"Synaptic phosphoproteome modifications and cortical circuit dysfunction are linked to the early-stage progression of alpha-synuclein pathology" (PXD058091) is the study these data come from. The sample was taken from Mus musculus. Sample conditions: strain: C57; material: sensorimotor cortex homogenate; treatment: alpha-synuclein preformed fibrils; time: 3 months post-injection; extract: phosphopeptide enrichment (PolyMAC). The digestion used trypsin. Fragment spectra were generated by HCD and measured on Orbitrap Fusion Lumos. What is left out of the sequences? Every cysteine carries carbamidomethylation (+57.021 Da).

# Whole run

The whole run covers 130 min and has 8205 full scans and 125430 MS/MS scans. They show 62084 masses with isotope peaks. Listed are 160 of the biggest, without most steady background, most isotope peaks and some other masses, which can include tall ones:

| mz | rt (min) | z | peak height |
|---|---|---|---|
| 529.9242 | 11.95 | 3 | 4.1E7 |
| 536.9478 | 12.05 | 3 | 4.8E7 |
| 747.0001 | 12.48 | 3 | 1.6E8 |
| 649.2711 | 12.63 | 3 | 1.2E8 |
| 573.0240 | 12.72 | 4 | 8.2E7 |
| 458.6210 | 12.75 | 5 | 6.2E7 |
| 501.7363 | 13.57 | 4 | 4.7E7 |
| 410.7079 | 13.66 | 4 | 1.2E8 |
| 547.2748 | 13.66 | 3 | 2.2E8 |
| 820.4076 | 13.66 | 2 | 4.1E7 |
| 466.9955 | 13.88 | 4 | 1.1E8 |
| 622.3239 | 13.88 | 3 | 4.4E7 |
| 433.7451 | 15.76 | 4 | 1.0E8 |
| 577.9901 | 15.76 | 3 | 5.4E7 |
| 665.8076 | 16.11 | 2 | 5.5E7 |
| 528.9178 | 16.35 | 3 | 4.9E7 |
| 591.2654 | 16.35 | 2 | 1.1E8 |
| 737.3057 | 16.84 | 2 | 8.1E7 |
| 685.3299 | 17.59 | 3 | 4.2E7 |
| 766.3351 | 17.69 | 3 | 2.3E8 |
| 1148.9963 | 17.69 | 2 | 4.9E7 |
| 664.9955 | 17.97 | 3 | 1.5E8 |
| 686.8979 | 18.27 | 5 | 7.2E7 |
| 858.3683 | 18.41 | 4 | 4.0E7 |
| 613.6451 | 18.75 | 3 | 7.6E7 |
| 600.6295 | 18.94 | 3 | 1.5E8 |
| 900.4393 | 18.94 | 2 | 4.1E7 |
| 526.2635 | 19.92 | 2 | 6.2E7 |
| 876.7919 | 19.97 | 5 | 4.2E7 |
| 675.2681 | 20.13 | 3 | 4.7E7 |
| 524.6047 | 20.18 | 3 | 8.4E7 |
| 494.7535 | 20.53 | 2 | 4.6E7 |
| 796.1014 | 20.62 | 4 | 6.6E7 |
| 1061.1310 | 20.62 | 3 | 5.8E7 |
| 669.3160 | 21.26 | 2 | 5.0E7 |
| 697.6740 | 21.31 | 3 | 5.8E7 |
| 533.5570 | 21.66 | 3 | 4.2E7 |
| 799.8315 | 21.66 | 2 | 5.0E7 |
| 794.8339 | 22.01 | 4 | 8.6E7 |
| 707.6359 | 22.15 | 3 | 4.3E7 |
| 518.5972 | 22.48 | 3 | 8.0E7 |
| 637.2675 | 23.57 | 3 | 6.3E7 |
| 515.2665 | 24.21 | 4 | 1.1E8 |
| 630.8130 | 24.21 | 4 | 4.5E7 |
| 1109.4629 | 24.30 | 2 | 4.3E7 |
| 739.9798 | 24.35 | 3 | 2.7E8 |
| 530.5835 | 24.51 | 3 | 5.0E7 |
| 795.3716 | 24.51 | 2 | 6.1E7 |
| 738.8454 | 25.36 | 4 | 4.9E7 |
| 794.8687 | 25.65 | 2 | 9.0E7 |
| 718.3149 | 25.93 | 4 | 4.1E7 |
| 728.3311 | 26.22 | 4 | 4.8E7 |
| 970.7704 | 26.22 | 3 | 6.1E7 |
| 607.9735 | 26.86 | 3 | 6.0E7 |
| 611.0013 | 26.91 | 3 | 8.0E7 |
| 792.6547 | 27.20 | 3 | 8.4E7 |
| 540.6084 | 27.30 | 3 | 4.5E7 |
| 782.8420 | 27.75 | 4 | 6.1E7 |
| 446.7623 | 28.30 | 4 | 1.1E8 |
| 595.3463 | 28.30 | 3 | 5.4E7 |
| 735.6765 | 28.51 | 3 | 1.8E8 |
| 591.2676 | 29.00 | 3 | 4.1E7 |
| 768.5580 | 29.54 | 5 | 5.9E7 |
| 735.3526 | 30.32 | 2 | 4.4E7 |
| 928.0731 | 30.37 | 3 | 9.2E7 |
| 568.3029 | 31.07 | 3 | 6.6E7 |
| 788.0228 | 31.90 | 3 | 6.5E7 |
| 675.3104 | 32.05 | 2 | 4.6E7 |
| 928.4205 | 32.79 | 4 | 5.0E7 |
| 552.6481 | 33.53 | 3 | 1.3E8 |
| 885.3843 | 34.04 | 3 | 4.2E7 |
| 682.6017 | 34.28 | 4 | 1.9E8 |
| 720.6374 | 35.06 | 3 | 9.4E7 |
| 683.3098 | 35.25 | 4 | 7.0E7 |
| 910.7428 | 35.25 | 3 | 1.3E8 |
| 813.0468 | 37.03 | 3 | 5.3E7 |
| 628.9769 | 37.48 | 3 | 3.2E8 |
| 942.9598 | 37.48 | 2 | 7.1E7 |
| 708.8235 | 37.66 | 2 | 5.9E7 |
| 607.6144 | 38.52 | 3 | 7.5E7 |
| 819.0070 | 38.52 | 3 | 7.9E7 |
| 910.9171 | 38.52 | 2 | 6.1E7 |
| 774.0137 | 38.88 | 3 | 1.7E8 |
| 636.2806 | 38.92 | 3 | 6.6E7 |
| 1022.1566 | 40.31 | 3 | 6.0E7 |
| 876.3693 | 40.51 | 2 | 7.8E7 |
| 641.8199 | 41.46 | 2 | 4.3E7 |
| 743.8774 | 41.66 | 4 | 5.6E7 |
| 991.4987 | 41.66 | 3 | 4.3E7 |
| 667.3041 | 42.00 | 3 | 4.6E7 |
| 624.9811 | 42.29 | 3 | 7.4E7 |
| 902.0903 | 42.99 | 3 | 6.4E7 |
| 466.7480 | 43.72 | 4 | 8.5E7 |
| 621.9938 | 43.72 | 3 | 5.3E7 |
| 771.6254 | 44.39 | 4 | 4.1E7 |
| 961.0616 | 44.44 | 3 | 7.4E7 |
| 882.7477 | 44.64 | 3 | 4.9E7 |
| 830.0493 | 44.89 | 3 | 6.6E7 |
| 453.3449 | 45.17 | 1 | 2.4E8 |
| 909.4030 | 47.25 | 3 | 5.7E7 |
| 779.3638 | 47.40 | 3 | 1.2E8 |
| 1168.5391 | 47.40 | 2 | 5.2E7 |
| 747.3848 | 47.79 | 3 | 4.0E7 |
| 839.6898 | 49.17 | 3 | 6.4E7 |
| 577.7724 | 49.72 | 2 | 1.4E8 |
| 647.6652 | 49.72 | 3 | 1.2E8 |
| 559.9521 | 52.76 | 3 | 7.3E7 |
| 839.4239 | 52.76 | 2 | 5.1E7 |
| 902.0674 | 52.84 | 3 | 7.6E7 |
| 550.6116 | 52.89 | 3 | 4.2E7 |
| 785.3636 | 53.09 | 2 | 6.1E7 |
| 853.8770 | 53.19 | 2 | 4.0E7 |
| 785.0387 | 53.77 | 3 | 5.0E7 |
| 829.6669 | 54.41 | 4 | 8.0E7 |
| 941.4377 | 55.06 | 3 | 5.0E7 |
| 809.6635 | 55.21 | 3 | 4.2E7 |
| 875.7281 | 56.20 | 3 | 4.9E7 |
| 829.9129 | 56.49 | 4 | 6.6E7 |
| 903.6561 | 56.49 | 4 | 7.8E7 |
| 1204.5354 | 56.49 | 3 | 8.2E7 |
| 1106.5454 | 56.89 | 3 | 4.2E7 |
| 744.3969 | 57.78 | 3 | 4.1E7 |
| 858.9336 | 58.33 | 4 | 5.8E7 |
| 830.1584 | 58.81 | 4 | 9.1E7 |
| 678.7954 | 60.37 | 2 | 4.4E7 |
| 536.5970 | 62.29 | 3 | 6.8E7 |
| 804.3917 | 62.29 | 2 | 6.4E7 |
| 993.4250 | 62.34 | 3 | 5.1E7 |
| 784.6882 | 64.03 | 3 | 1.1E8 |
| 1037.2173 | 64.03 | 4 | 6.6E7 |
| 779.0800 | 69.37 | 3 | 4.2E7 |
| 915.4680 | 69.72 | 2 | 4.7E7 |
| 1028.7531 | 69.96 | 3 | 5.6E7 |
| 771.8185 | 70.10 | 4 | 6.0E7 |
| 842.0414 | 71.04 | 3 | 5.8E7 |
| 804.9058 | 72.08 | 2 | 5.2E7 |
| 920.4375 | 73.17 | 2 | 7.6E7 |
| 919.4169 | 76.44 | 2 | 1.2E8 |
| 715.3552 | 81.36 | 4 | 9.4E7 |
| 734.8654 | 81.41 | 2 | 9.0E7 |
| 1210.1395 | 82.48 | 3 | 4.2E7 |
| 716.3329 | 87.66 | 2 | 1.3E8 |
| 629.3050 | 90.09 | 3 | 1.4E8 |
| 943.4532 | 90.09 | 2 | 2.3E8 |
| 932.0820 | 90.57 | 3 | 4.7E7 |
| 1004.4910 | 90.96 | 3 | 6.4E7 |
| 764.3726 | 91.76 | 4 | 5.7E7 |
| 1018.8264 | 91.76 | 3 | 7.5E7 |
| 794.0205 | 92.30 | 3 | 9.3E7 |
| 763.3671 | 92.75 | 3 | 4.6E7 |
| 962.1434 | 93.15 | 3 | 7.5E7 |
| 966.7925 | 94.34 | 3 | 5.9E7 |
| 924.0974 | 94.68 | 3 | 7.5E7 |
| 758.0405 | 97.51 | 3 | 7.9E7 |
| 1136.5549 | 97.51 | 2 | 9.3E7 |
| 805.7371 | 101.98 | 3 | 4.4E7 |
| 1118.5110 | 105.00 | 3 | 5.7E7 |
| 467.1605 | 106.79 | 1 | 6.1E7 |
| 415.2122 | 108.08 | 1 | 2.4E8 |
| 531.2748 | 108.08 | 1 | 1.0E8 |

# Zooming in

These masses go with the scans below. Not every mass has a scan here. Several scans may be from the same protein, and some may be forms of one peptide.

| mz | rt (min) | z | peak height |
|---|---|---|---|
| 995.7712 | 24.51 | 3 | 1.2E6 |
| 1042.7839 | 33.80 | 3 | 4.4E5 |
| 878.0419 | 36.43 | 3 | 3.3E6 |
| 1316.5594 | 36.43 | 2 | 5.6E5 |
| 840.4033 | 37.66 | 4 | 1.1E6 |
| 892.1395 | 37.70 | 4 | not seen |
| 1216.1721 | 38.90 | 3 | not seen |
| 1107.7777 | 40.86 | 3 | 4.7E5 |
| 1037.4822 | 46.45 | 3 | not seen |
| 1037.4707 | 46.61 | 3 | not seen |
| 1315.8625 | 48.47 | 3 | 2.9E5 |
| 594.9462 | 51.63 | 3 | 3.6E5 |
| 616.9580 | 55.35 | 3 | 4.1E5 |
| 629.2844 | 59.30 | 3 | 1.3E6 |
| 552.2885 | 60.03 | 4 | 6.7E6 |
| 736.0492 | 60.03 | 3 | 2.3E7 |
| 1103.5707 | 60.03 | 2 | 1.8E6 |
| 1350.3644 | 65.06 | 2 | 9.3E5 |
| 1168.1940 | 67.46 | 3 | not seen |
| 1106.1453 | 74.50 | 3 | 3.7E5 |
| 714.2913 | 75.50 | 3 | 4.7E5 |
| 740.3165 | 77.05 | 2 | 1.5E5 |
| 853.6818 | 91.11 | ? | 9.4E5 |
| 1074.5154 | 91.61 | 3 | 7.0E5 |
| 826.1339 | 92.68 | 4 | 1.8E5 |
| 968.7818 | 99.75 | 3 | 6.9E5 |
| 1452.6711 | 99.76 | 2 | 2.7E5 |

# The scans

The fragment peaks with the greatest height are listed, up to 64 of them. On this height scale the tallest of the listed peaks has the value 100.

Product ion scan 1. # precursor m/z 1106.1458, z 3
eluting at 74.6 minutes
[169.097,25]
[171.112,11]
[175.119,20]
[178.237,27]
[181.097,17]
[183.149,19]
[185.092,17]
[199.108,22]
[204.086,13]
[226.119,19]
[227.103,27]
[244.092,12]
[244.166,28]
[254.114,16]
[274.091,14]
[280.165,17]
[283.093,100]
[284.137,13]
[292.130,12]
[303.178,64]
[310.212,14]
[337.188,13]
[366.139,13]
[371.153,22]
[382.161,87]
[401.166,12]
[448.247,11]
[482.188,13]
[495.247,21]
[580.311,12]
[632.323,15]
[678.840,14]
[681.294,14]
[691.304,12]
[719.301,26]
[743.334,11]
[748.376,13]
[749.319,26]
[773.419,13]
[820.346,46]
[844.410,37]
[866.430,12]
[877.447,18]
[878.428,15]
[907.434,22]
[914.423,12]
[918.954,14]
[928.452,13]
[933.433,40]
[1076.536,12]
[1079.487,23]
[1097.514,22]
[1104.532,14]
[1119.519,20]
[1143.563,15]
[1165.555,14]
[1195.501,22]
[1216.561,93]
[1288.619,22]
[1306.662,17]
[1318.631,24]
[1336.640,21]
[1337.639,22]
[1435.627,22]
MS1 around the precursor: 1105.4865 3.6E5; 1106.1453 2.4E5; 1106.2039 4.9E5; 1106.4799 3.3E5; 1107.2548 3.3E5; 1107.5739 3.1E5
Putative peptide: ET[Phospho]PEPLVEEGPQSPEGESQPWLTDDADQR
Est. probability: 75%
Competing matches: ETPEPLVEEGPQS[Phospho]PEGESQPWLTDDADQR (10%); ETPEPLVEEGPQSPEGES[Phospho]QPWLTDDADQR (5%)
Localization is not certain.
From: Capping protein-inhibiting regulator of actin dynamics (Cracd, Q5PR69)
Ion assignments under the best match: 1216.561 [y(10)], 303.178 [y(2)], 820.346 [y(7)], 933.433 [y(8)], 719.301 [y(6)], 1288.619 [b(12)-H3PO4], 175.119 [y(1)], 1119.519 [y(9)], 877.447 [b(8)-H3PO4], 310.212 [int. PLV], 748.376 [b(7)-H3PO4]

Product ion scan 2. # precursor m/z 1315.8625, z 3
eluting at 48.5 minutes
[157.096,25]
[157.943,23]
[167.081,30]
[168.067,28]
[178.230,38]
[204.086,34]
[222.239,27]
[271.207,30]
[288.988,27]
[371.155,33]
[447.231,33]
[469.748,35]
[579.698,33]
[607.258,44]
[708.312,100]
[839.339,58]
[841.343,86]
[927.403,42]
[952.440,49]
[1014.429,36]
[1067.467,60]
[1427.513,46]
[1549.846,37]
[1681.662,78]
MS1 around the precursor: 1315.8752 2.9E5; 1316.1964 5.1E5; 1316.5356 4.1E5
Putative peptide: SPPASAGSTEEPTGSGEAADAS[Phospho]PEPSADEDDLMTCSNAR isolated at M+1
Est. probability: 40%
Competing matches: S[Phospho]PPASAGSTEEPTGSGEAADASPEPSADEDDLMTCSNAR isolated at M+1 (5%); SPPASAGSTEEPTGS[Phospho]GEAADASPEPSADEDDLMTCSNAR isolated at M+1 (5%); other (50%)
Localization is not certain.
From: Apical junction component 1 homolog (Ajm1, A2AJA9), if the peptide is right
Ion assignments under the best match: 708.312 [y(6)], 841.343 [y(15)^2], 1681.662 [y(15)], 1067.467 [y(9)], 839.339 [y(7)], 952.440 [y(8)], 607.258 [y(5)], 1014.429 [b(11)], 447.231 [y(4)], 371.155 [int. PSAD], 167.081 [b(2)-H2O], 157.096 [a(2)]

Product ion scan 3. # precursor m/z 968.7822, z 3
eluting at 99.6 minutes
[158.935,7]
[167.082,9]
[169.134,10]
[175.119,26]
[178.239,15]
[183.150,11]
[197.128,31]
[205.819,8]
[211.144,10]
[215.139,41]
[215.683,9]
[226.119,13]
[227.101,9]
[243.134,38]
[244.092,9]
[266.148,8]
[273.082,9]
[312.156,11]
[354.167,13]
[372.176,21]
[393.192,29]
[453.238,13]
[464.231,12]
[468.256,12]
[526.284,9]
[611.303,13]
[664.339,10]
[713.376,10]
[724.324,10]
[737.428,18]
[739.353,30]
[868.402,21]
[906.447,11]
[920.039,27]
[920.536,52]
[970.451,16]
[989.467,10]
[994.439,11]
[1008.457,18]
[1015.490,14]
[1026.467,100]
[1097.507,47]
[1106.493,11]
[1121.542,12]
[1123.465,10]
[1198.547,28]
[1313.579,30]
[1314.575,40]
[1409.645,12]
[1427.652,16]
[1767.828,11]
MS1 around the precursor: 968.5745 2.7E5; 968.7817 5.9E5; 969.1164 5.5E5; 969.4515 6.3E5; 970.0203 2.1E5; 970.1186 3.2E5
Putative peptide: EIEVDSS[Phospho]PSVLEILDTAGTEQFASMR
Est. probability: 70%
Competing matches: EIEVDS[Phospho]SPSVLEILDTAGTEQFASMR (15%); EIEVDSSPS[Phospho]VLEILDTAGTEQFASMR (10%)
Localization is not certain.
From: Ras-related protein Rap-2a (Rap2a, Q80ZJ1) (or a close relative)
Ion assignments under the best match: 1026.467 [y(9)], 1097.507 [y(10)], 215.139 [a(2)], 1314.575 [y(12) iso1], 243.134 [b(2)], 1313.579 [y(12)], 739.353 [y(6)], 393.192 [y(3)], 1198.547 [y(11)], 175.119 [y(1)], 372.176 [b(3)], 868.402 [y(7)], 1008.457 [y(9)-H2O], 354.167 [b(3)-H2O], 611.303 [y(5)], 453.238 [b(4)-H2O], 1409.645 [y(13)-NH3], 464.231 [y(4)], 1123.465 [b(10)]

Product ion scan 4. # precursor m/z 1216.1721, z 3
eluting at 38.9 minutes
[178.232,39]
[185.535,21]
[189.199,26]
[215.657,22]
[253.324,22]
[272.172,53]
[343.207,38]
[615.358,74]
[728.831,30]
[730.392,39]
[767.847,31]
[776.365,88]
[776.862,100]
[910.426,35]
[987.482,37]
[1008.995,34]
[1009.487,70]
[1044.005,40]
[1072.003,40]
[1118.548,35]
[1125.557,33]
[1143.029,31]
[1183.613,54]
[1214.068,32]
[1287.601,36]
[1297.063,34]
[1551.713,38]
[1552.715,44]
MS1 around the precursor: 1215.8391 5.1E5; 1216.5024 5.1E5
Putative peptide: TDSFSNTASS[Phospho]PDATS[Phospho]PTGPLPSDQHQEDSGKAPR isolated at M+1
Est. probability: 15%
Competing matches: TDSFS[Phospho]NTASSPDATS[Phospho]PTGPLPSDQHQEDSGKAPR isolated at M+1 (5%); TDSFSNTAS[Phospho]SPDATS[Phospho]PTGPLPSDQHQEDSGKAPR isolated at M+1 (5%); other (75%)
Localization is not certain.
From: Rho GTPase-activating protein 25 (Arhgap25, Q8BYW1), if the peptide is right
Ion assignments under the best match: 776.862 [y(14)^2 iso1], 776.365 [y(14)^2], 615.358 [y(6)], 272.172 [y(2)], 1552.715 [y(14) iso1], 730.392 [y(7)], 343.207 [y(3)], 1551.713 [y(14)], 987.482 [y(9)], 1008.995 [y(19)^2], 1143.029 [y(21)^2], 767.847 [y(14)-NH3^2]

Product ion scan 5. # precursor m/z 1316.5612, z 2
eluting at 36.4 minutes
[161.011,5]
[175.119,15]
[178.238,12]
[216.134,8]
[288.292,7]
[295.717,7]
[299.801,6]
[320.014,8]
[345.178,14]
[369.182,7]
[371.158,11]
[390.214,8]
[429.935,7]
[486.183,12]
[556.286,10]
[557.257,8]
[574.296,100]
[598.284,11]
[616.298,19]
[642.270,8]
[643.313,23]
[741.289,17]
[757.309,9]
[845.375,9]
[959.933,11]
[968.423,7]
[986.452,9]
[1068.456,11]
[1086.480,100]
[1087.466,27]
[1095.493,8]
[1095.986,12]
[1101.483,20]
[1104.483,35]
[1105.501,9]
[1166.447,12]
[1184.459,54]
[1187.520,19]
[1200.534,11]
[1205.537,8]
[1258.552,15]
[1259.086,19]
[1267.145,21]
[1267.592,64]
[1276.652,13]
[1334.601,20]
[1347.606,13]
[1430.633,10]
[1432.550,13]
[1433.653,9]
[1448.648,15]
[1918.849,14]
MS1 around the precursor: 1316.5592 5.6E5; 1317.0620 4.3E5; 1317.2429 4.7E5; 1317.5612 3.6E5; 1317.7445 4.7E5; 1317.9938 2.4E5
Putative peptide: SKEPSSPGTDDVFTPGSSDS[Phospho]PSSQR
Est. probability: 98%
From: Sodium/hydrogen exchanger 1 (Slc9a1, Q61165)
Ion assignments: 1086.480 [y(11)-H3PO4], 574.296 [y(5)], 1267.592 [parent-H3PO4^2], 1184.459 [y(11)], 643.313 [y(6)-H3PO4], 1334.601 [y(13)-H3PO4], 1101.483 [b(11)], 1187.520 [y(12)-H3PO4], 616.298 [b(6)], 741.289 [y(6)], 1448.648 [b(14)], 175.119 [y(1)], 1918.849 [y(19)-H3PO4], 345.178 [b(3)], 1347.606 [b(13)], 1432.550 [y(13)], 1095.986 [y(22)-H3PO4^2 iso1], 486.183 [int. PGTDD], 1166.447 [y(11)-H2O], 598.284 [b(6)-H2O], 1200.534 [b(12)], 959.933 [y(19)-H3PO4^2], 371.158 [int. PGTD], 556.286 [y(5)-H2O], 1430.633 [b(14)-H2O], 1433.653 [y(14)-H3PO4], 845.375 [b(17)^2], 757.309 [y(14)-H2O^2], 986.452 [b(10)], 557.257 [y(5)-NH3], 216.134 [b(2)], 1095.493 [y(22)-H3PO4^2], 390.214 [y(3)], 968.423 [b(10)-H2O]

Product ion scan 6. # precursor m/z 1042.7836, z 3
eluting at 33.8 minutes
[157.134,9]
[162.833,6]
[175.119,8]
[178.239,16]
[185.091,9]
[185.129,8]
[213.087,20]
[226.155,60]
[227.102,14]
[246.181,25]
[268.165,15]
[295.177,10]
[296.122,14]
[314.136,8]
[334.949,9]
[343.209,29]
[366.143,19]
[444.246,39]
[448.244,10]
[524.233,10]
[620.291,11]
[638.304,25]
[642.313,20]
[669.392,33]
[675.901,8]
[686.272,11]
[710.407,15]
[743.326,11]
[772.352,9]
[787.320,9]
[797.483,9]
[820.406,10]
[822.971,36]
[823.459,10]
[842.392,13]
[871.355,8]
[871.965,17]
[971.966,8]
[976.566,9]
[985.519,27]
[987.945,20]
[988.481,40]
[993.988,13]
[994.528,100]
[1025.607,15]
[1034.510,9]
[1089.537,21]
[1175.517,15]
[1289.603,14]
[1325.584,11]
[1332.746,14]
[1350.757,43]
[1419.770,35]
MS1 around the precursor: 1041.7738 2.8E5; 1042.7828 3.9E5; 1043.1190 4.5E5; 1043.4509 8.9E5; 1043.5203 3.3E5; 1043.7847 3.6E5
Putative peptide: ALT[Phospho]PDSASSGANPESQEDAETPAKEDSDVK
Est. probability: 75%
Competing matches: ALTPDS[Phospho]ASSGANPESQEDAETPAKEDSDVK (5%); other (20%)
Localization is not certain.
From: Pleckstrin homology domain-containing family O member 2 (Plekho2, Q8K124), if the peptide is right
Ion assignments under the best match: 988.481 [y(9)], 246.181 [y(2)], 1089.537 [y(10)], 987.945 [y(18)^2], 366.143 [b(3)], 268.165 [b(3)-H3PO4], 296.122 [int. PES-H2O], 448.244 [y(4)], 820.406 [y(7)], 157.134 [a(2)], 314.136 [int. PES], 185.129 [b(2)]

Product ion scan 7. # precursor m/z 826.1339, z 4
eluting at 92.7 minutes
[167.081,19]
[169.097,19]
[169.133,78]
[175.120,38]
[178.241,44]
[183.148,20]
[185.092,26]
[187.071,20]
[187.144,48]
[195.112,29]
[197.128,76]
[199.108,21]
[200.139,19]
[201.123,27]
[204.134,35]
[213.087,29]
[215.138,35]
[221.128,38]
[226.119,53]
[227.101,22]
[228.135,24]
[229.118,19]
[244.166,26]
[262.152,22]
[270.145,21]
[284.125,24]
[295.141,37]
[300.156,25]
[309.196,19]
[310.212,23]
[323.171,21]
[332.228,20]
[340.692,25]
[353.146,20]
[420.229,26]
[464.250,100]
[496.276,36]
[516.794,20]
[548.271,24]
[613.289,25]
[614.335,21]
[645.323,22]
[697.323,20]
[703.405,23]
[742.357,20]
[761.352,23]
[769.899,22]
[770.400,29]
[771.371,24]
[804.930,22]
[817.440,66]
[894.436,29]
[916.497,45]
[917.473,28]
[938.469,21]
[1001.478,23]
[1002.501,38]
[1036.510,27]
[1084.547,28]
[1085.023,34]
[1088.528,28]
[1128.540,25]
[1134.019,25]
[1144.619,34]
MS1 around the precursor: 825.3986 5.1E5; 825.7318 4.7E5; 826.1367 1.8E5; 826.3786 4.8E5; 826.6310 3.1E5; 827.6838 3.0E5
Putative peptide: ADLPVITIDPAS[Phospho]PQS[Phospho]PES[Phospho]VDLVNEELKGK
Est. probability: 55%
Competing matches: ADLPVIT[Phospho]IDPASPQS[Phospho]PES[Phospho]VDLVNEELKGK (10%); ADLPVIT[Phospho]IDPAS[Phospho]PQS[Phospho]PESVDLVNEELKGK (10%); ADLPVIT[Phospho]IDPAS[Phospho]PQSPES[Phospho]VDLVNEELKGK (10%); other (15%)
Localization is not certain.
From: Sodium/hydrogen exchanger 1 (Slc9a1, Q61165)
Ion assignments under the best match: 817.440 [y(7)], 496.276 [b(5)], 204.134 [y(2)], 1144.619 [y(10)], 770.400 [y(14)-H3PO4^2 iso1], 300.156 [b(3)], 703.405 [y(6)], 769.899 [y(14)-H3PO4^2], 332.228 [y(3)], 187.071 [b(2)]

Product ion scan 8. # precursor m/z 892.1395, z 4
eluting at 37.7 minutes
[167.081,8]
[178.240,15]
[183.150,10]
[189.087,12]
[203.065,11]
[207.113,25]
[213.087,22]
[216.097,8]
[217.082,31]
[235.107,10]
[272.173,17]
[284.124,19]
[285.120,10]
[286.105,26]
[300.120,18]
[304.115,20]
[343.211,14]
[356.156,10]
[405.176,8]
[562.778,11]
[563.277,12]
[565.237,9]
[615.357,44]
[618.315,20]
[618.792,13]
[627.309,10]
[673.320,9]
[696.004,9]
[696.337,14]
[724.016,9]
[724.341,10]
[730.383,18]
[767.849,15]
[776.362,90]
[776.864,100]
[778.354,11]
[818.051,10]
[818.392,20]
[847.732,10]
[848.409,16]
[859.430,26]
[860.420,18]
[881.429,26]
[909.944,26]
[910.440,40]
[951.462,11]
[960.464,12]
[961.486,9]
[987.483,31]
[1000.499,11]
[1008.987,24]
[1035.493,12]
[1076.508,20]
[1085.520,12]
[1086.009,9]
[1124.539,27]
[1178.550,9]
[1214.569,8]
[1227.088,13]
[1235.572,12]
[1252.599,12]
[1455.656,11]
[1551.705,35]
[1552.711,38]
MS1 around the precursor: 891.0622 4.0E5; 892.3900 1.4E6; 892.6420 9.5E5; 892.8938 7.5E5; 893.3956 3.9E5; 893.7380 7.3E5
Putative peptide: TDSFSNTASS[Phospho]PDATSPTGPLPSDQHQEDSGKAPR
Est. probability: 35%
Competing matches: TDSFSNTASSPDATS[Phospho]PTGPLPSDQHQEDSGKAPR (20%); TDSFSNTAS[Phospho]SPDATSPTGPLPSDQHQEDSGKAPR (10%); TDSFS[Phospho]NTASSPDATSPTGPLPSDQHQEDSGKAPR (10%); other (25%)
Localization is not certain.
From: Rho GTPase-activating protein 25 (Arhgap25, Q8BYW1), if the peptide is right
Ion assignments under the best match: 776.864 [y(14)^2 iso1], 776.362 [y(14)^2], 615.357 [y(6)], 910.440 [y(17)^2 iso1], 1552.711 [y(14) iso1], 1551.705 [y(14)], 987.483 [y(9)], 217.082 [b(2)], 1124.539 [y(10)], 859.430 [y(8)], 909.944 [y(17)^2], 286.105 [b(3)-H2O], 881.429 [y(16)^2], 207.113 [int. SF-CO], 1008.987 [y(19)^2], 213.087 [int. PD], 304.115 [b(3)], 284.124 [int. PDA], 730.383 [y(7)], 300.120 [int. PSD], 272.173 [y(2)], 767.849 [y(14)-NH3^2], 343.211 [y(3)], 960.464 [y(18)^2], 1235.572 [y(11)-NH3], 1252.599 [y(11)], 563.277 [y(10)^2 iso1], 189.087 [a(2)], 562.778 [y(10)^2], 951.462 [y(18)-H2O^2], 203.065 [int. DS], 235.107 [int. SF], 565.237 [int. PSDQH], 216.097 [int. NT]

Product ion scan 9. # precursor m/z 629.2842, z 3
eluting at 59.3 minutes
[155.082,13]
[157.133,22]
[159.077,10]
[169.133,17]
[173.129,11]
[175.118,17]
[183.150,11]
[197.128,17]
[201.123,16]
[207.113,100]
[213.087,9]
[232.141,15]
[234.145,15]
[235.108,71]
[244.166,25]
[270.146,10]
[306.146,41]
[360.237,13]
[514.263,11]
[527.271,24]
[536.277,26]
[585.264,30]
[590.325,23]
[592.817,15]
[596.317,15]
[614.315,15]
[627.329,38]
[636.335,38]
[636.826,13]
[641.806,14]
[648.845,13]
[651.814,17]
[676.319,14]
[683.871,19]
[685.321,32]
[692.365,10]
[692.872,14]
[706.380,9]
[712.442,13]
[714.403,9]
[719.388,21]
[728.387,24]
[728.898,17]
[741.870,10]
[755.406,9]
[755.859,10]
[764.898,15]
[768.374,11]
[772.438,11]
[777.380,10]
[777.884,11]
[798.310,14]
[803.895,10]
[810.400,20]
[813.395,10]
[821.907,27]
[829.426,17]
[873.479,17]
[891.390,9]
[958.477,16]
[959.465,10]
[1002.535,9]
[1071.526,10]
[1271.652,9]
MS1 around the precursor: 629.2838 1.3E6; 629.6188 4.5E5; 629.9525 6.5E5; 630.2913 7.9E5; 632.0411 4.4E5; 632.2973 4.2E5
Putative peptide: YAALSLS[Phospho]ETS[Phospho]LTEKGR
Est. probability: 90%
Competing matches: YAALSLS[Phospho]ET[Phospho]SLTEKGR (5%)
Localization is not certain.
From: Apical junction component 1 homolog (Ajm1, A2AJA9)
Ion assignments under the best match: 207.113 [a(2)], 235.108 [b(2)], 306.146 [b(3)], 685.321 [y(12)-H3PO4^2], 585.264 [y(10)-H3PO4^2], 590.325 [y(5)], 873.479 [y(8)-H3PO4], 175.118 [y(1)], 232.141 [y(2)], 641.806 [y(11)-H3PO4^2], 360.237 [y(3)], 772.438 [y(7)-H3PO4], 777.884 [y(14)-H3PO4^2 iso1], 777.380 [y(14)-H3PO4^2], 741.870 [y(13)-H3PO4^2]

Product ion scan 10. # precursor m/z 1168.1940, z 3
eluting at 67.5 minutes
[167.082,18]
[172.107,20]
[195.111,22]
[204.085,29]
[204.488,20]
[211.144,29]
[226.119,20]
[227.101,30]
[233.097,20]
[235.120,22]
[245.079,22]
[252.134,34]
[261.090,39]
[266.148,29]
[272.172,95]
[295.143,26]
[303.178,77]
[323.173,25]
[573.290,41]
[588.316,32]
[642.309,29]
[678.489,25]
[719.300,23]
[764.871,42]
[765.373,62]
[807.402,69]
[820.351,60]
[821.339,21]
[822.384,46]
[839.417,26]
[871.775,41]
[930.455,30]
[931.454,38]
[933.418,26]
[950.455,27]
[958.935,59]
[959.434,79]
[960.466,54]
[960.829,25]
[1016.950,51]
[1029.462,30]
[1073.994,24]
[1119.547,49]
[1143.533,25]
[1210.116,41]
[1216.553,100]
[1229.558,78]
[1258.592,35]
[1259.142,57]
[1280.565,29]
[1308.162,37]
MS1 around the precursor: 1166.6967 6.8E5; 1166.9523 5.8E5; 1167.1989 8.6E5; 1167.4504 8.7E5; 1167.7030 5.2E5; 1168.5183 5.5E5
Putative peptide: GKETPEPLVEEGPQS[Phospho]PEGESQPWLTDDADQR isolated at M+1
Est. probability: 25%
Competing matches: GKET[Phospho]PEPLVEEGPQSPEGESQPWLTDDADQR isolated at M+1 (20%); GKETPEPLVEEGPQSPEGES[Phospho]QPWLTDDADQR isolated at M+1 (10%); other (45%)
Localization is not certain.
From: Capping protein-inhibiting regulator of actin dynamics (Cracd, Q5PR69), if the peptide is right
Ion assignments under the best match: 1216.553 [y(10)], 303.178 [y(2)], 820.351 [y(7)], 642.309 [b(6)], 933.418 [y(8)], 719.300 [y(6)]

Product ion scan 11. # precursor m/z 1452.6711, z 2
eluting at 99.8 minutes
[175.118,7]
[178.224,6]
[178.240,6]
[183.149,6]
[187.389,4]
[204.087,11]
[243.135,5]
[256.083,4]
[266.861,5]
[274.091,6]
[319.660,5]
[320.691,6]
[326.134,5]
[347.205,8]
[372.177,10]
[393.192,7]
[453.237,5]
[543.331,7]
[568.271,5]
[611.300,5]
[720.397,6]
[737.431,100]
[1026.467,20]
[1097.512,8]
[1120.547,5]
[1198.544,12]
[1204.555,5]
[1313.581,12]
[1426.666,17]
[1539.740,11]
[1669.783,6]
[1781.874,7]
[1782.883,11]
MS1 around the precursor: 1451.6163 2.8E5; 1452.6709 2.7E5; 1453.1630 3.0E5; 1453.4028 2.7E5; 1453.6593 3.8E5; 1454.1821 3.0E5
Putative peptide: EIEVDSS[Phospho]PSVLEILDTAGTEQFASMR
Est. probability: 55%
Competing matches: EIEVDSSPS[Phospho]VLEILDTAGTEQFASMR (20%); EIEVDS[Phospho]SPSVLEILDTAGTEQFASMR (15%)
Localization is not certain.
From: Ras-related protein Rap-2a (Rap2a, Q80ZJ1) (or a close relative)
Ion assignments under the best match: 1026.467 [y(9)], 1426.666 [y(13)], 1313.581 [y(12)], 1198.544 [y(11)], 1782.883 [y(16) iso1], 1539.740 [y(14)], 372.177 [b(3)], 1097.512 [y(10)], 393.192 [y(3)], 1781.874 [y(16)], 175.118 [y(1)], 611.300 [y(5)], 243.135 [b(2)], 453.237 [b(4)-H2O]

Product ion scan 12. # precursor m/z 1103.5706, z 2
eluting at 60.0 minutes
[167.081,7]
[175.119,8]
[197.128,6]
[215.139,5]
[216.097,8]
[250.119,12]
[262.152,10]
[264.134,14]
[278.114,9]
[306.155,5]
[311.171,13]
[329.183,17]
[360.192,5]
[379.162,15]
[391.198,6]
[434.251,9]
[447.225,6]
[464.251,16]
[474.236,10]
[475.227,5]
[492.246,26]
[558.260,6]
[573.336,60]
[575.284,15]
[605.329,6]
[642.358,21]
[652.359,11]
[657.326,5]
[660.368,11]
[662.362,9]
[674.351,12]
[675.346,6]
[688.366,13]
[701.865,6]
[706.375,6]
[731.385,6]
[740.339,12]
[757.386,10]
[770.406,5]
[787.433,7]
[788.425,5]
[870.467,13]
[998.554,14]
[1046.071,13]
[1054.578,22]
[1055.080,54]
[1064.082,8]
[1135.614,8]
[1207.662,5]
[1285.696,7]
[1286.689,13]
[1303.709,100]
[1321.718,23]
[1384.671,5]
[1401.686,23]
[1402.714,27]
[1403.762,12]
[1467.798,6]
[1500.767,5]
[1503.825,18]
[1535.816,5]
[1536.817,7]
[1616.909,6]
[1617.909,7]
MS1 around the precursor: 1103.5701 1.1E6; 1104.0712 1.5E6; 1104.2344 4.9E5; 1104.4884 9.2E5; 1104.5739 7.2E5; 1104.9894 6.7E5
Putative peptide: ITNYLTVPAHKLDS[Phospho]PTLSR
Est. probability: 99%
From: Sodium/hydrogen exchanger 1 (Slc9a1, Q61165)
Ion assignments: 1303.709 [y(12)-H3PO4], 573.336 [y(5)], 1055.080 [parent-H3PO4^2 iso1], 492.246 [b(4)], 1401.686 [y(12)], 1054.578 [parent-H3PO4^2], 642.358 [y(6)-H3PO4], 1503.825 [y(14)-H3PO4], 329.183 [b(3)], 464.251 [a(4)], 379.162 [int. TNY], 998.554 [y(9)-H3PO4], 311.171 [b(3)-H2O], 870.467 [y(8)-H3PO4], 688.366 [b(6)-H2O], 740.339 [y(6)], 250.119 [int. NY-CO], 652.359 [y(12)-H3PO4^2], 262.152 [y(2)], 757.386 [y(7)-H3PO4], 474.236 [b(4)-H2O], 278.114 [int. NY], 662.362 [int. PAHKLD], 434.251 [int. PAHK], 216.097 [int. TN], 1135.614 [y(10)-H3PO4], 175.119 [y(1)], 1617.909 [y(15)-H3PO4 iso1], 1536.817 [b(14)-H3PO4 iso1], 787.433 [b(7)-H2O], 391.198 [int. NYL], 1616.909 [y(15)-H3PO4], 605.329 [b(5)], 706.375 [b(6)], 197.128 [b(2)-H2O], 1500.767 [y(13)], 306.155 [int. PAH], 788.425 [b(7)-NH3], 1384.671 [y(12)-NH3], 215.139 [b(2)], 1535.816 [b(14)-H3PO4]

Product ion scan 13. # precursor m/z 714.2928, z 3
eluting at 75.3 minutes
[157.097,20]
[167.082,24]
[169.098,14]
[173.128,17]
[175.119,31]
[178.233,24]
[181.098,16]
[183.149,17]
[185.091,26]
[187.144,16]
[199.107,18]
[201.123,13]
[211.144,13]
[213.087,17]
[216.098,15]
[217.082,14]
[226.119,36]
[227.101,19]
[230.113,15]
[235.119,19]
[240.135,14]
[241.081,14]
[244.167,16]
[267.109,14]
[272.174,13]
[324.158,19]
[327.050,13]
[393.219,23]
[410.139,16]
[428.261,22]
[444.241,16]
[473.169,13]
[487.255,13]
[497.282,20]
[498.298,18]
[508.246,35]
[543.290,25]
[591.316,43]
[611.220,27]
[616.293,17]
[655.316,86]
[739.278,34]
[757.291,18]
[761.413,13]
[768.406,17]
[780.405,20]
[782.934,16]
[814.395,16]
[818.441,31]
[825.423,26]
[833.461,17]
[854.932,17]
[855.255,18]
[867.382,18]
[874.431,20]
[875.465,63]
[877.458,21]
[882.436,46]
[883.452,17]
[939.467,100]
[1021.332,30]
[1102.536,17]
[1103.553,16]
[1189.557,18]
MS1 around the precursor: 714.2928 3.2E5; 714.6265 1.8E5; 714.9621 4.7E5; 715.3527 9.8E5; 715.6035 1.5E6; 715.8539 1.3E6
Putative peptide: GASS[Phospho]PDMEPSYGGGLFDM[Oxidation]VK
Est. probability: 90%
Competing matches: GAS[Phospho]SPDMEPSYGGGLFDM[Oxidation]VK (5%)
Localization is not certain.
From: Auxilin (Dnajc6, Q80TZ3)
Ion assignments under the best match: 939.467 [y(9)], 655.316 [y(5)], 875.465 [y(9)-CH4SO], 882.436 [y(8)], 591.316 [y(5)-CH4SO], 508.246 [y(4)], 818.441 [y(8)-CH4SO], 1021.332 [b(10)-H2O], 825.423 [y(7)], 393.219 [y(3)], 1189.557 [y(11)], 855.255 [b(8)], 757.291 [b(8)-H3PO4], 768.406 [y(6)], 1102.536 [y(10)], 410.139 [int. FDM[Oxidation]], 216.098 [b(3)]

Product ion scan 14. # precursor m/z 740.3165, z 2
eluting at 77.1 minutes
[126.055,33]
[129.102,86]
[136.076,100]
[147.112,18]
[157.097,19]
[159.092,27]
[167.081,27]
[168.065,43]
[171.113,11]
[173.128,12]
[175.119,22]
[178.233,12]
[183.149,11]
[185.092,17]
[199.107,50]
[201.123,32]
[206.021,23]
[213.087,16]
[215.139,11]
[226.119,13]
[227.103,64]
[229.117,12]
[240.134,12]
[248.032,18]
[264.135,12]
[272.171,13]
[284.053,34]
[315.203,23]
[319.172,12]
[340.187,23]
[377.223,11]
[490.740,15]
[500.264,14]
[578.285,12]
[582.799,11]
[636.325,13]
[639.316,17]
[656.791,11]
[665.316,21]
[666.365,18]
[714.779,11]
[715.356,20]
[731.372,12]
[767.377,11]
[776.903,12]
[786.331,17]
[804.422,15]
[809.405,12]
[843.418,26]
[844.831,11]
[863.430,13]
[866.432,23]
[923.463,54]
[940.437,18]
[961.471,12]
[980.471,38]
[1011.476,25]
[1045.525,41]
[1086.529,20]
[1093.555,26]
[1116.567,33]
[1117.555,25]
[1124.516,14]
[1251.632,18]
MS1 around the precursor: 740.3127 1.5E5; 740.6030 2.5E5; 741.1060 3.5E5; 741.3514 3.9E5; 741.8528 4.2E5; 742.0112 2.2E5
Putative peptide: EPS[Phospho]YGGGLFDMVK
Est. probability: 98%
From: Auxilin (Dnajc6, Q80TZ3)
Ion assignments: 136.076 [Imm-Y], 129.102 [y(1)-H2O], 227.103 [b(2)], 923.463 [y(9)], 199.107 [a(2)], 866.432 [y(8)], 1086.529 [y(10)], 147.112 [y(1)], 639.316 [y(5)], 578.285 [y(11)-H3PO4^2], 377.223 [y(3)]

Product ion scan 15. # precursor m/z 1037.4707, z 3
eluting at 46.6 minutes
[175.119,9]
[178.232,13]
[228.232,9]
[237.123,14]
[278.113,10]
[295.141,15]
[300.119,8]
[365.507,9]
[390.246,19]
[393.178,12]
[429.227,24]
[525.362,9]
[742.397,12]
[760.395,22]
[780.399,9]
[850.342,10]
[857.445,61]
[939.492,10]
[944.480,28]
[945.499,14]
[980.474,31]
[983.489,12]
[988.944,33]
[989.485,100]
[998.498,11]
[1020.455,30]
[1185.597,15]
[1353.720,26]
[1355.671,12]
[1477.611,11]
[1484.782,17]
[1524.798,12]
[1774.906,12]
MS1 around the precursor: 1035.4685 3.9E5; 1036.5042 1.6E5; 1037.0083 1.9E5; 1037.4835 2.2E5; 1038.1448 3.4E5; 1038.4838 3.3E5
Putative peptide: TSTYDNVPTS[Phospho]PQSQGNPAGALSPPASDSKR
Est. probability: 30%
Competing matches: TSTYDNVPTSPQS[Phospho]QGNPAGALSPPASDSKR (5%); TS[Phospho]TYDNVPTSPQSQGNPAGALSPPASDSKR (5%); TSTYDNVPT[Phospho]SPQSQGNPAGALSPPASDSKR (5%); other (55%)
Localization is not certain.
From: Rho GTPase-activating protein 25 (Arhgap25, Q8BYW1), if the peptide is right
Ion assignments under the best match: 857.445 [y(8)], 944.480 [y(9)], 1353.720 [y(14)], 429.227 [y(8)^2], 760.395 [y(7)], 390.246 [y(3)], 175.119 [y(1)]

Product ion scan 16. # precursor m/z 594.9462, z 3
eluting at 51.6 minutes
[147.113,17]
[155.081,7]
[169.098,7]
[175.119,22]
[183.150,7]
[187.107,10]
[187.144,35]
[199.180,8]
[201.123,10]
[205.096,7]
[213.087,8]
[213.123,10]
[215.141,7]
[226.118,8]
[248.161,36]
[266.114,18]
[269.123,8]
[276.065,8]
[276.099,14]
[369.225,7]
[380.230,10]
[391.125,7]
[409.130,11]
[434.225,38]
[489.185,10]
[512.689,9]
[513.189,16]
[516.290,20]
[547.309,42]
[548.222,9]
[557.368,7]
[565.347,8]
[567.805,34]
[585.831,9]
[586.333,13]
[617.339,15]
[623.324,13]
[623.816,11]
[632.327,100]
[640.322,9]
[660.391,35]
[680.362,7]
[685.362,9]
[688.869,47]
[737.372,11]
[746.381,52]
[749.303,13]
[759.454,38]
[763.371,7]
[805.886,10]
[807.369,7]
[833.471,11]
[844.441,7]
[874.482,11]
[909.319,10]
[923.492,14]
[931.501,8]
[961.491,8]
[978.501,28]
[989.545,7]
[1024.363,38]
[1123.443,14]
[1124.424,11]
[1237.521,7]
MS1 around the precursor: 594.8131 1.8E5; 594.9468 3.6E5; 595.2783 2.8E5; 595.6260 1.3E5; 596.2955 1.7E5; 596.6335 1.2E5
Putative peptide: N[Deamidated]GCRPYCDVLIGETK
Est. probability: 95%
From: Auxilin (Dnajc6, Q80TZ3)
Ion assignments: 547.309 [y(5)], 759.454 [y(7)], 434.225 [y(4)], 1024.363 [b(8)], 248.161 [y(2)], 660.391 [y(6)], 147.113 [y(1)], 1123.443 [b(9)], 749.303 [b(6)], 874.482 [y(8)], 805.886 [y(13)^2], 380.230 [y(7)^2], 489.185 [b(4)], 512.689 [b(8)^2]

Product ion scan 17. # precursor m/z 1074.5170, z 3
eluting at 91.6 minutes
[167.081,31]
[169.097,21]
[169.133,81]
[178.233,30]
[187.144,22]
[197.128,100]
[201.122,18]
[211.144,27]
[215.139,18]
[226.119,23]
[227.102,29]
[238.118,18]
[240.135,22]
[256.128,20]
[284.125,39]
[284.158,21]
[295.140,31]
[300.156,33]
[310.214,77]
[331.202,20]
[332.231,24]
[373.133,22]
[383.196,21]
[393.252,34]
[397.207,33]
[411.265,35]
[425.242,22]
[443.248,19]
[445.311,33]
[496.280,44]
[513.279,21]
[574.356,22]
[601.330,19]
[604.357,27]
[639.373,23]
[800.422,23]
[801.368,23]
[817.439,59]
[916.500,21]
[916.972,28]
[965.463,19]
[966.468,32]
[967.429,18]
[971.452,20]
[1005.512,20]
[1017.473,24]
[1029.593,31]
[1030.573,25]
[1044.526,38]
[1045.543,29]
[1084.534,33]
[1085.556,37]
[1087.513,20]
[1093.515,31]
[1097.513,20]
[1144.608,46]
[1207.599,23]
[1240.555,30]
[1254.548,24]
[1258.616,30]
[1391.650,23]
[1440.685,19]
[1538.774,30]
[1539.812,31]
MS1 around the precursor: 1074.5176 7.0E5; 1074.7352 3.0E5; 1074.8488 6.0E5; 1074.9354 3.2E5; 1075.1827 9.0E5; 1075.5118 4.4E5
Putative peptide: ADLPVITIDPAS[Phospho]PQS[Phospho]PESVDLVNEELKGK
Est. probability: 65%
Competing matches: ADLPVITIDPASPQS[Phospho]PES[Phospho]VDLVNEELKGK (15%); ADLPVITIDPAS[Phospho]PQSPES[Phospho]VDLVNEELKGK (10%); other (10%)
Localization is not certain.
From: Sodium/hydrogen exchanger 1 (Slc9a1, Q61165)
Ion assignments under the best match: 310.214 [int. LPV], 817.439 [y(7)], 1144.608 [y(10)], 496.280 [b(5)], 284.125 [int. DPA], 300.156 [b(3)], 397.207 [b(4)], 445.311 [y(4)], 966.468 [y(17)-NH3^2], 1539.812 [y(14)-NH3], 1029.593 [y(9)], 1093.515 [y(20)-H3PO4^2], 332.231 [y(3)], 1207.599 [y(22)-H3PO4^2], 800.422 [y(7)-NH3], 639.373 [int. PVITID], 574.356 [y(5)], 373.133 [int. NEE], 916.500 [y(8)], 443.248 [int. ITID]

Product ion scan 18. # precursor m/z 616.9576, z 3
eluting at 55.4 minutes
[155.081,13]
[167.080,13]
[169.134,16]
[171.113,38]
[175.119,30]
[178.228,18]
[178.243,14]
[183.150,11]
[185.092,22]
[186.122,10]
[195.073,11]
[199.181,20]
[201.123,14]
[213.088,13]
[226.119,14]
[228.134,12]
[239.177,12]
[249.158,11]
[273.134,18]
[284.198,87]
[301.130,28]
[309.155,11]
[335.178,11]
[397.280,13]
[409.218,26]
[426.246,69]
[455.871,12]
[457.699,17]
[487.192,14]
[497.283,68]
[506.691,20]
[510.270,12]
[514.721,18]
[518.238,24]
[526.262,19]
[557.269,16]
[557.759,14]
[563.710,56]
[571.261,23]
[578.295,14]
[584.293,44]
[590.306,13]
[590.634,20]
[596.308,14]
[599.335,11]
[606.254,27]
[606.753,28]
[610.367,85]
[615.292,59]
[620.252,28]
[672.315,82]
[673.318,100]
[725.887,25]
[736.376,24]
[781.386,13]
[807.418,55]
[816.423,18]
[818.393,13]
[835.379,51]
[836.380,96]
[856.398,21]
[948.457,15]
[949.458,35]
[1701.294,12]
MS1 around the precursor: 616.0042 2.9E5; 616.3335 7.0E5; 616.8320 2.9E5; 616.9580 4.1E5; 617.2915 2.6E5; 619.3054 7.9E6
Putative peptide: HYSRS[Phospho]WDNILAPGPR
Est. probability: 60%
Competing matches: HYS[Phospho]RSWDNILAPGPR (35%)
Localization is not certain.
From: Apical junction component 1 homolog (Ajm1, A2AJA9)
Ion assignments under the best match: 610.367 [y(6)], 426.246 [y(4)], 497.283 [y(5)], 563.710 [b(8)^2], 807.418 [y(14)-H3PO4^2], 584.293 [parent-H3PO4^3], 175.119 [y(1)], 301.130 [b(2)], 620.252 [b(9)^2], 409.218 [y(4)-NH3], 725.887 [y(13)-H3PO4^2], 571.261 [b(9)-H3PO4^2], 856.398 [y(14)^2], 506.691 [b(7)^2], 273.134 [a(2)], 514.721 [b(8)-H3PO4^2], 457.699 [b(7)-H3PO4^2], 226.119 [int. APG]
Likely co-fragmented peptide: GILLYGPPGCGK [z=2] - 171.113 [b(2)], 284.198 [b(3)], 397.280 [b(4)], 518.238 [y(5)], 615.292 [y(6)], 672.315 [y(7)], 835.379 [y(8)], 948.457 [y(9)]

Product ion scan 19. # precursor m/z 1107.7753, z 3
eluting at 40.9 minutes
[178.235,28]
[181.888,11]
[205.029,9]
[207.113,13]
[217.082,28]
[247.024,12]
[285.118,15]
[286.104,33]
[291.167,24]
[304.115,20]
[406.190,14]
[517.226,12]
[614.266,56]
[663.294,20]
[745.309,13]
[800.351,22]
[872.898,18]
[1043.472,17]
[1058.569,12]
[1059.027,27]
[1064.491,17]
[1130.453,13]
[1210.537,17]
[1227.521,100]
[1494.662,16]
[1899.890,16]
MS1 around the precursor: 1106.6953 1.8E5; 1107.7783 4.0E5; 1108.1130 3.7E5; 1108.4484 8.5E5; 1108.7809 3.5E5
Putative peptide: TDSFSNTASS[Phospho]PDATS[Phospho]PTGPLPSDQHQEDSGK
Est. probability: 30%
Competing matches: TDSFSNTAS[Phospho]SPDATS[Phospho]PTGPLPSDQHQEDSGK (10%); TDSFSNTAS[Phospho]S[Phospho]PDATSPTGPLPSDQHQEDSGK (5%); TDSFS[Phospho]NTASSPDATS[Phospho]PTGPLPSDQHQEDSGK (5%); other (50%)
Localization is not certain.
From: Rho GTPase-activating protein 25 (Arhgap25, Q8BYW1), if the peptide is right
Ion assignments under the best match: 1227.521 [y(11)], 614.266 [y(11)^2], 286.104 [b(3)-H2O], 217.082 [b(2)], 291.167 [y(3)], 800.351 [y(7)], 663.294 [y(6)], 304.115 [b(3)], 1494.662 [y(14)], 406.190 [y(4)], 1130.453 [y(10)], 517.226 [y(5)-H2O]

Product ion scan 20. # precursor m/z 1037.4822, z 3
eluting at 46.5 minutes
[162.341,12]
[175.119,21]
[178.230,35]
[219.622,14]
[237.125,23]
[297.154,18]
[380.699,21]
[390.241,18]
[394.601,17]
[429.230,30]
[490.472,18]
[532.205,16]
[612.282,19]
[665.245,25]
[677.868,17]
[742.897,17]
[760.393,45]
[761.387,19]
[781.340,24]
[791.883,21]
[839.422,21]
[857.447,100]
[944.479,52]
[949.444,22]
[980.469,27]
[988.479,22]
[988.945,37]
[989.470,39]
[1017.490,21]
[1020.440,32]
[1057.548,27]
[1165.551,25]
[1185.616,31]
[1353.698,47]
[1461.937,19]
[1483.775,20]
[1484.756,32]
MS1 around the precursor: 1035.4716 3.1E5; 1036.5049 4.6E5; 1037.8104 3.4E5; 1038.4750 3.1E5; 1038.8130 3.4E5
Putative peptide: TSTYDNVPTS[Phospho]PQSQGNPAGALSPPASDSKR
Est. probability: 65%
Competing matches: TSTYDNVPTSPQS[Phospho]QGNPAGALSPPASDSKR (20%); other (15%)
Localization is not certain.
From: Rho GTPase-activating protein 25 (Arhgap25, Q8BYW1)
Ion assignments under the best match: 857.447 [y(8)], 944.479 [y(9)], 1353.698 [y(14)], 760.393 [y(7)], 1185.616 [y(12)], 429.230 [y(8)^2], 1057.548 [y(10)], 1165.551 [y(23)^2], 665.245 [b(6)-NH3], 781.340 [b(7)], 175.119 [y(1)], 380.699 [y(7)^2], 1017.490 [y(21)-H3PO4^2], 839.422 [y(8)-H2O], 390.241 [y(3)], 297.154 [int. PAGA]

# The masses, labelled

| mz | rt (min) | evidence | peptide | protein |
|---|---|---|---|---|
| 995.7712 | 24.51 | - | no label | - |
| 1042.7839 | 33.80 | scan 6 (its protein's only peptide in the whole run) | ALT[Phospho]PDSASSGANPESQEDAETPAKEDSDVK (uncertain) | Plekho2, if the peptide is right (rests on one peptide) |
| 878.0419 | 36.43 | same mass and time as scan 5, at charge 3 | SKEPSSPGTDDVFTPGSSDS[Phospho]PSSQR | Slc9a1 |
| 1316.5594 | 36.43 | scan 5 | SKEPSSPGTDDVFTPGSSDS[Phospho]PSSQR | Slc9a1 |
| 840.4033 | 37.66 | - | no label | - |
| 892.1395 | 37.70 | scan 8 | TDSFSNTASS[Phospho]PDATSPTGPLPSDQHQEDSGKAPR (only a guess) | Arhgap25, if the peptide is right |
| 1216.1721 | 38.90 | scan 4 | TDSFSNTASS[Phospho]PDATS[Phospho]PTGPLPSDQHQEDSGKAPR isolated at M+1 (only a guess) | Arhgap25, if the peptide is right |
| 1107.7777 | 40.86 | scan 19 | TDSFSNTASS[Phospho]PDATS[Phospho]PTGPLPSDQHQEDSGK (only a guess) | Arhgap25, if the peptide is right |
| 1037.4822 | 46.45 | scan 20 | TSTYDNVPTS[Phospho]PQSQGNPAGALSPPASDSKR (site uncertain) | Arhgap25 |
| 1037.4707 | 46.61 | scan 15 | TSTYDNVPTS[Phospho]PQSQGNPAGALSPPASDSKR (only a guess) | Arhgap25, if the peptide is right |
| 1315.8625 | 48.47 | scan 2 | SPPASAGSTEEPTGSGEAADAS[Phospho]PEPSADEDDLMTCSNAR isolated at M+1 (only a guess) | Ajm1, if the peptide is right |
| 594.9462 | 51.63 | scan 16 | N[Deamidated]GCRPYCDVLIGETK | Dnajc6 |
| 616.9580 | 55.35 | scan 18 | HYSRS[Phospho]WDNILAPGPR (site uncertain) | Ajm1 |
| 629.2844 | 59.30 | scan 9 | YAALSLS[Phospho]ETS[Phospho]LTEKGR (site uncertain) | Ajm1 |
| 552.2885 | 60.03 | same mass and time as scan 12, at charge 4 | ITNYLTVPAHKLDS[Phospho]PTLSR | Slc9a1 |
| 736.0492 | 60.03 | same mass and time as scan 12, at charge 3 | ITNYLTVPAHKLDS[Phospho]PTLSR | Slc9a1 |
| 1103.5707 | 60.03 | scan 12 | ITNYLTVPAHKLDS[Phospho]PTLSR | Slc9a1 |
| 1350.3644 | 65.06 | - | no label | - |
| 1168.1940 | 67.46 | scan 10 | GKETPEPLVEEGPQS[Phospho]PEGESQPWLTDDADQR isolated at M+1 (only a guess) | Cracd, if the peptide is right |
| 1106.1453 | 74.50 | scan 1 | ET[Phospho]PEPLVEEGPQSPEGESQPWLTDDADQR (site uncertain) | Cracd |
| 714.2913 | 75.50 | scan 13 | GASS[Phospho]PDMEPSYGGGLFDM[Oxidation]VK (site uncertain) | Dnajc6 |
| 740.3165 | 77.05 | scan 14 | EPS[Phospho]YGGGLFDMVK | Dnajc6 |
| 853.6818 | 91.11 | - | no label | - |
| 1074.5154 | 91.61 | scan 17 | ADLPVITIDPAS[Phospho]PQS[Phospho]PESVDLVNEELKGK (site uncertain) | Slc9a1 |
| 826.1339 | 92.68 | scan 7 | ADLPVITIDPAS[Phospho]PQS[Phospho]PES[Phospho]VDLVNEELKGK (site uncertain) | Slc9a1 |
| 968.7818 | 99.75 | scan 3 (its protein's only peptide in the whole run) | EIEVDSS[Phospho]PSVLEILDTAGTEQFASMR (site uncertain) | Rap2a (or a close relative) (rests on one peptide) |
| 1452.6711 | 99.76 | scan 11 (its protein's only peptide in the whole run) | EIEVDSS[Phospho]PSVLEILDTAGTEQFASMR (site uncertain) | Rap2a (or a close relative) (rests on one peptide) |

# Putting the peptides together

- Scans 5, 7, 12 and 17: 3 peptides of Sodium/hydrogen exchanger 1 (Slc9a1, Q61165). These scans cover residues 684-702, 716-744 and 771-795 of its 820 residues.
- Scans 9 and 18: 2 peptides of Apical junction component 1 homolog (Ajm1, A2AJA9). These scans cover residues 444-458 and 503-518 of its 974 residues. Scan 2 may belong here too.
- Scans 13, 14 and 16: 3 peptides of Auxilin (Dnajc6, Q80TZ3). These scans cover residues 33-52 and 274-288 of its 938 residues.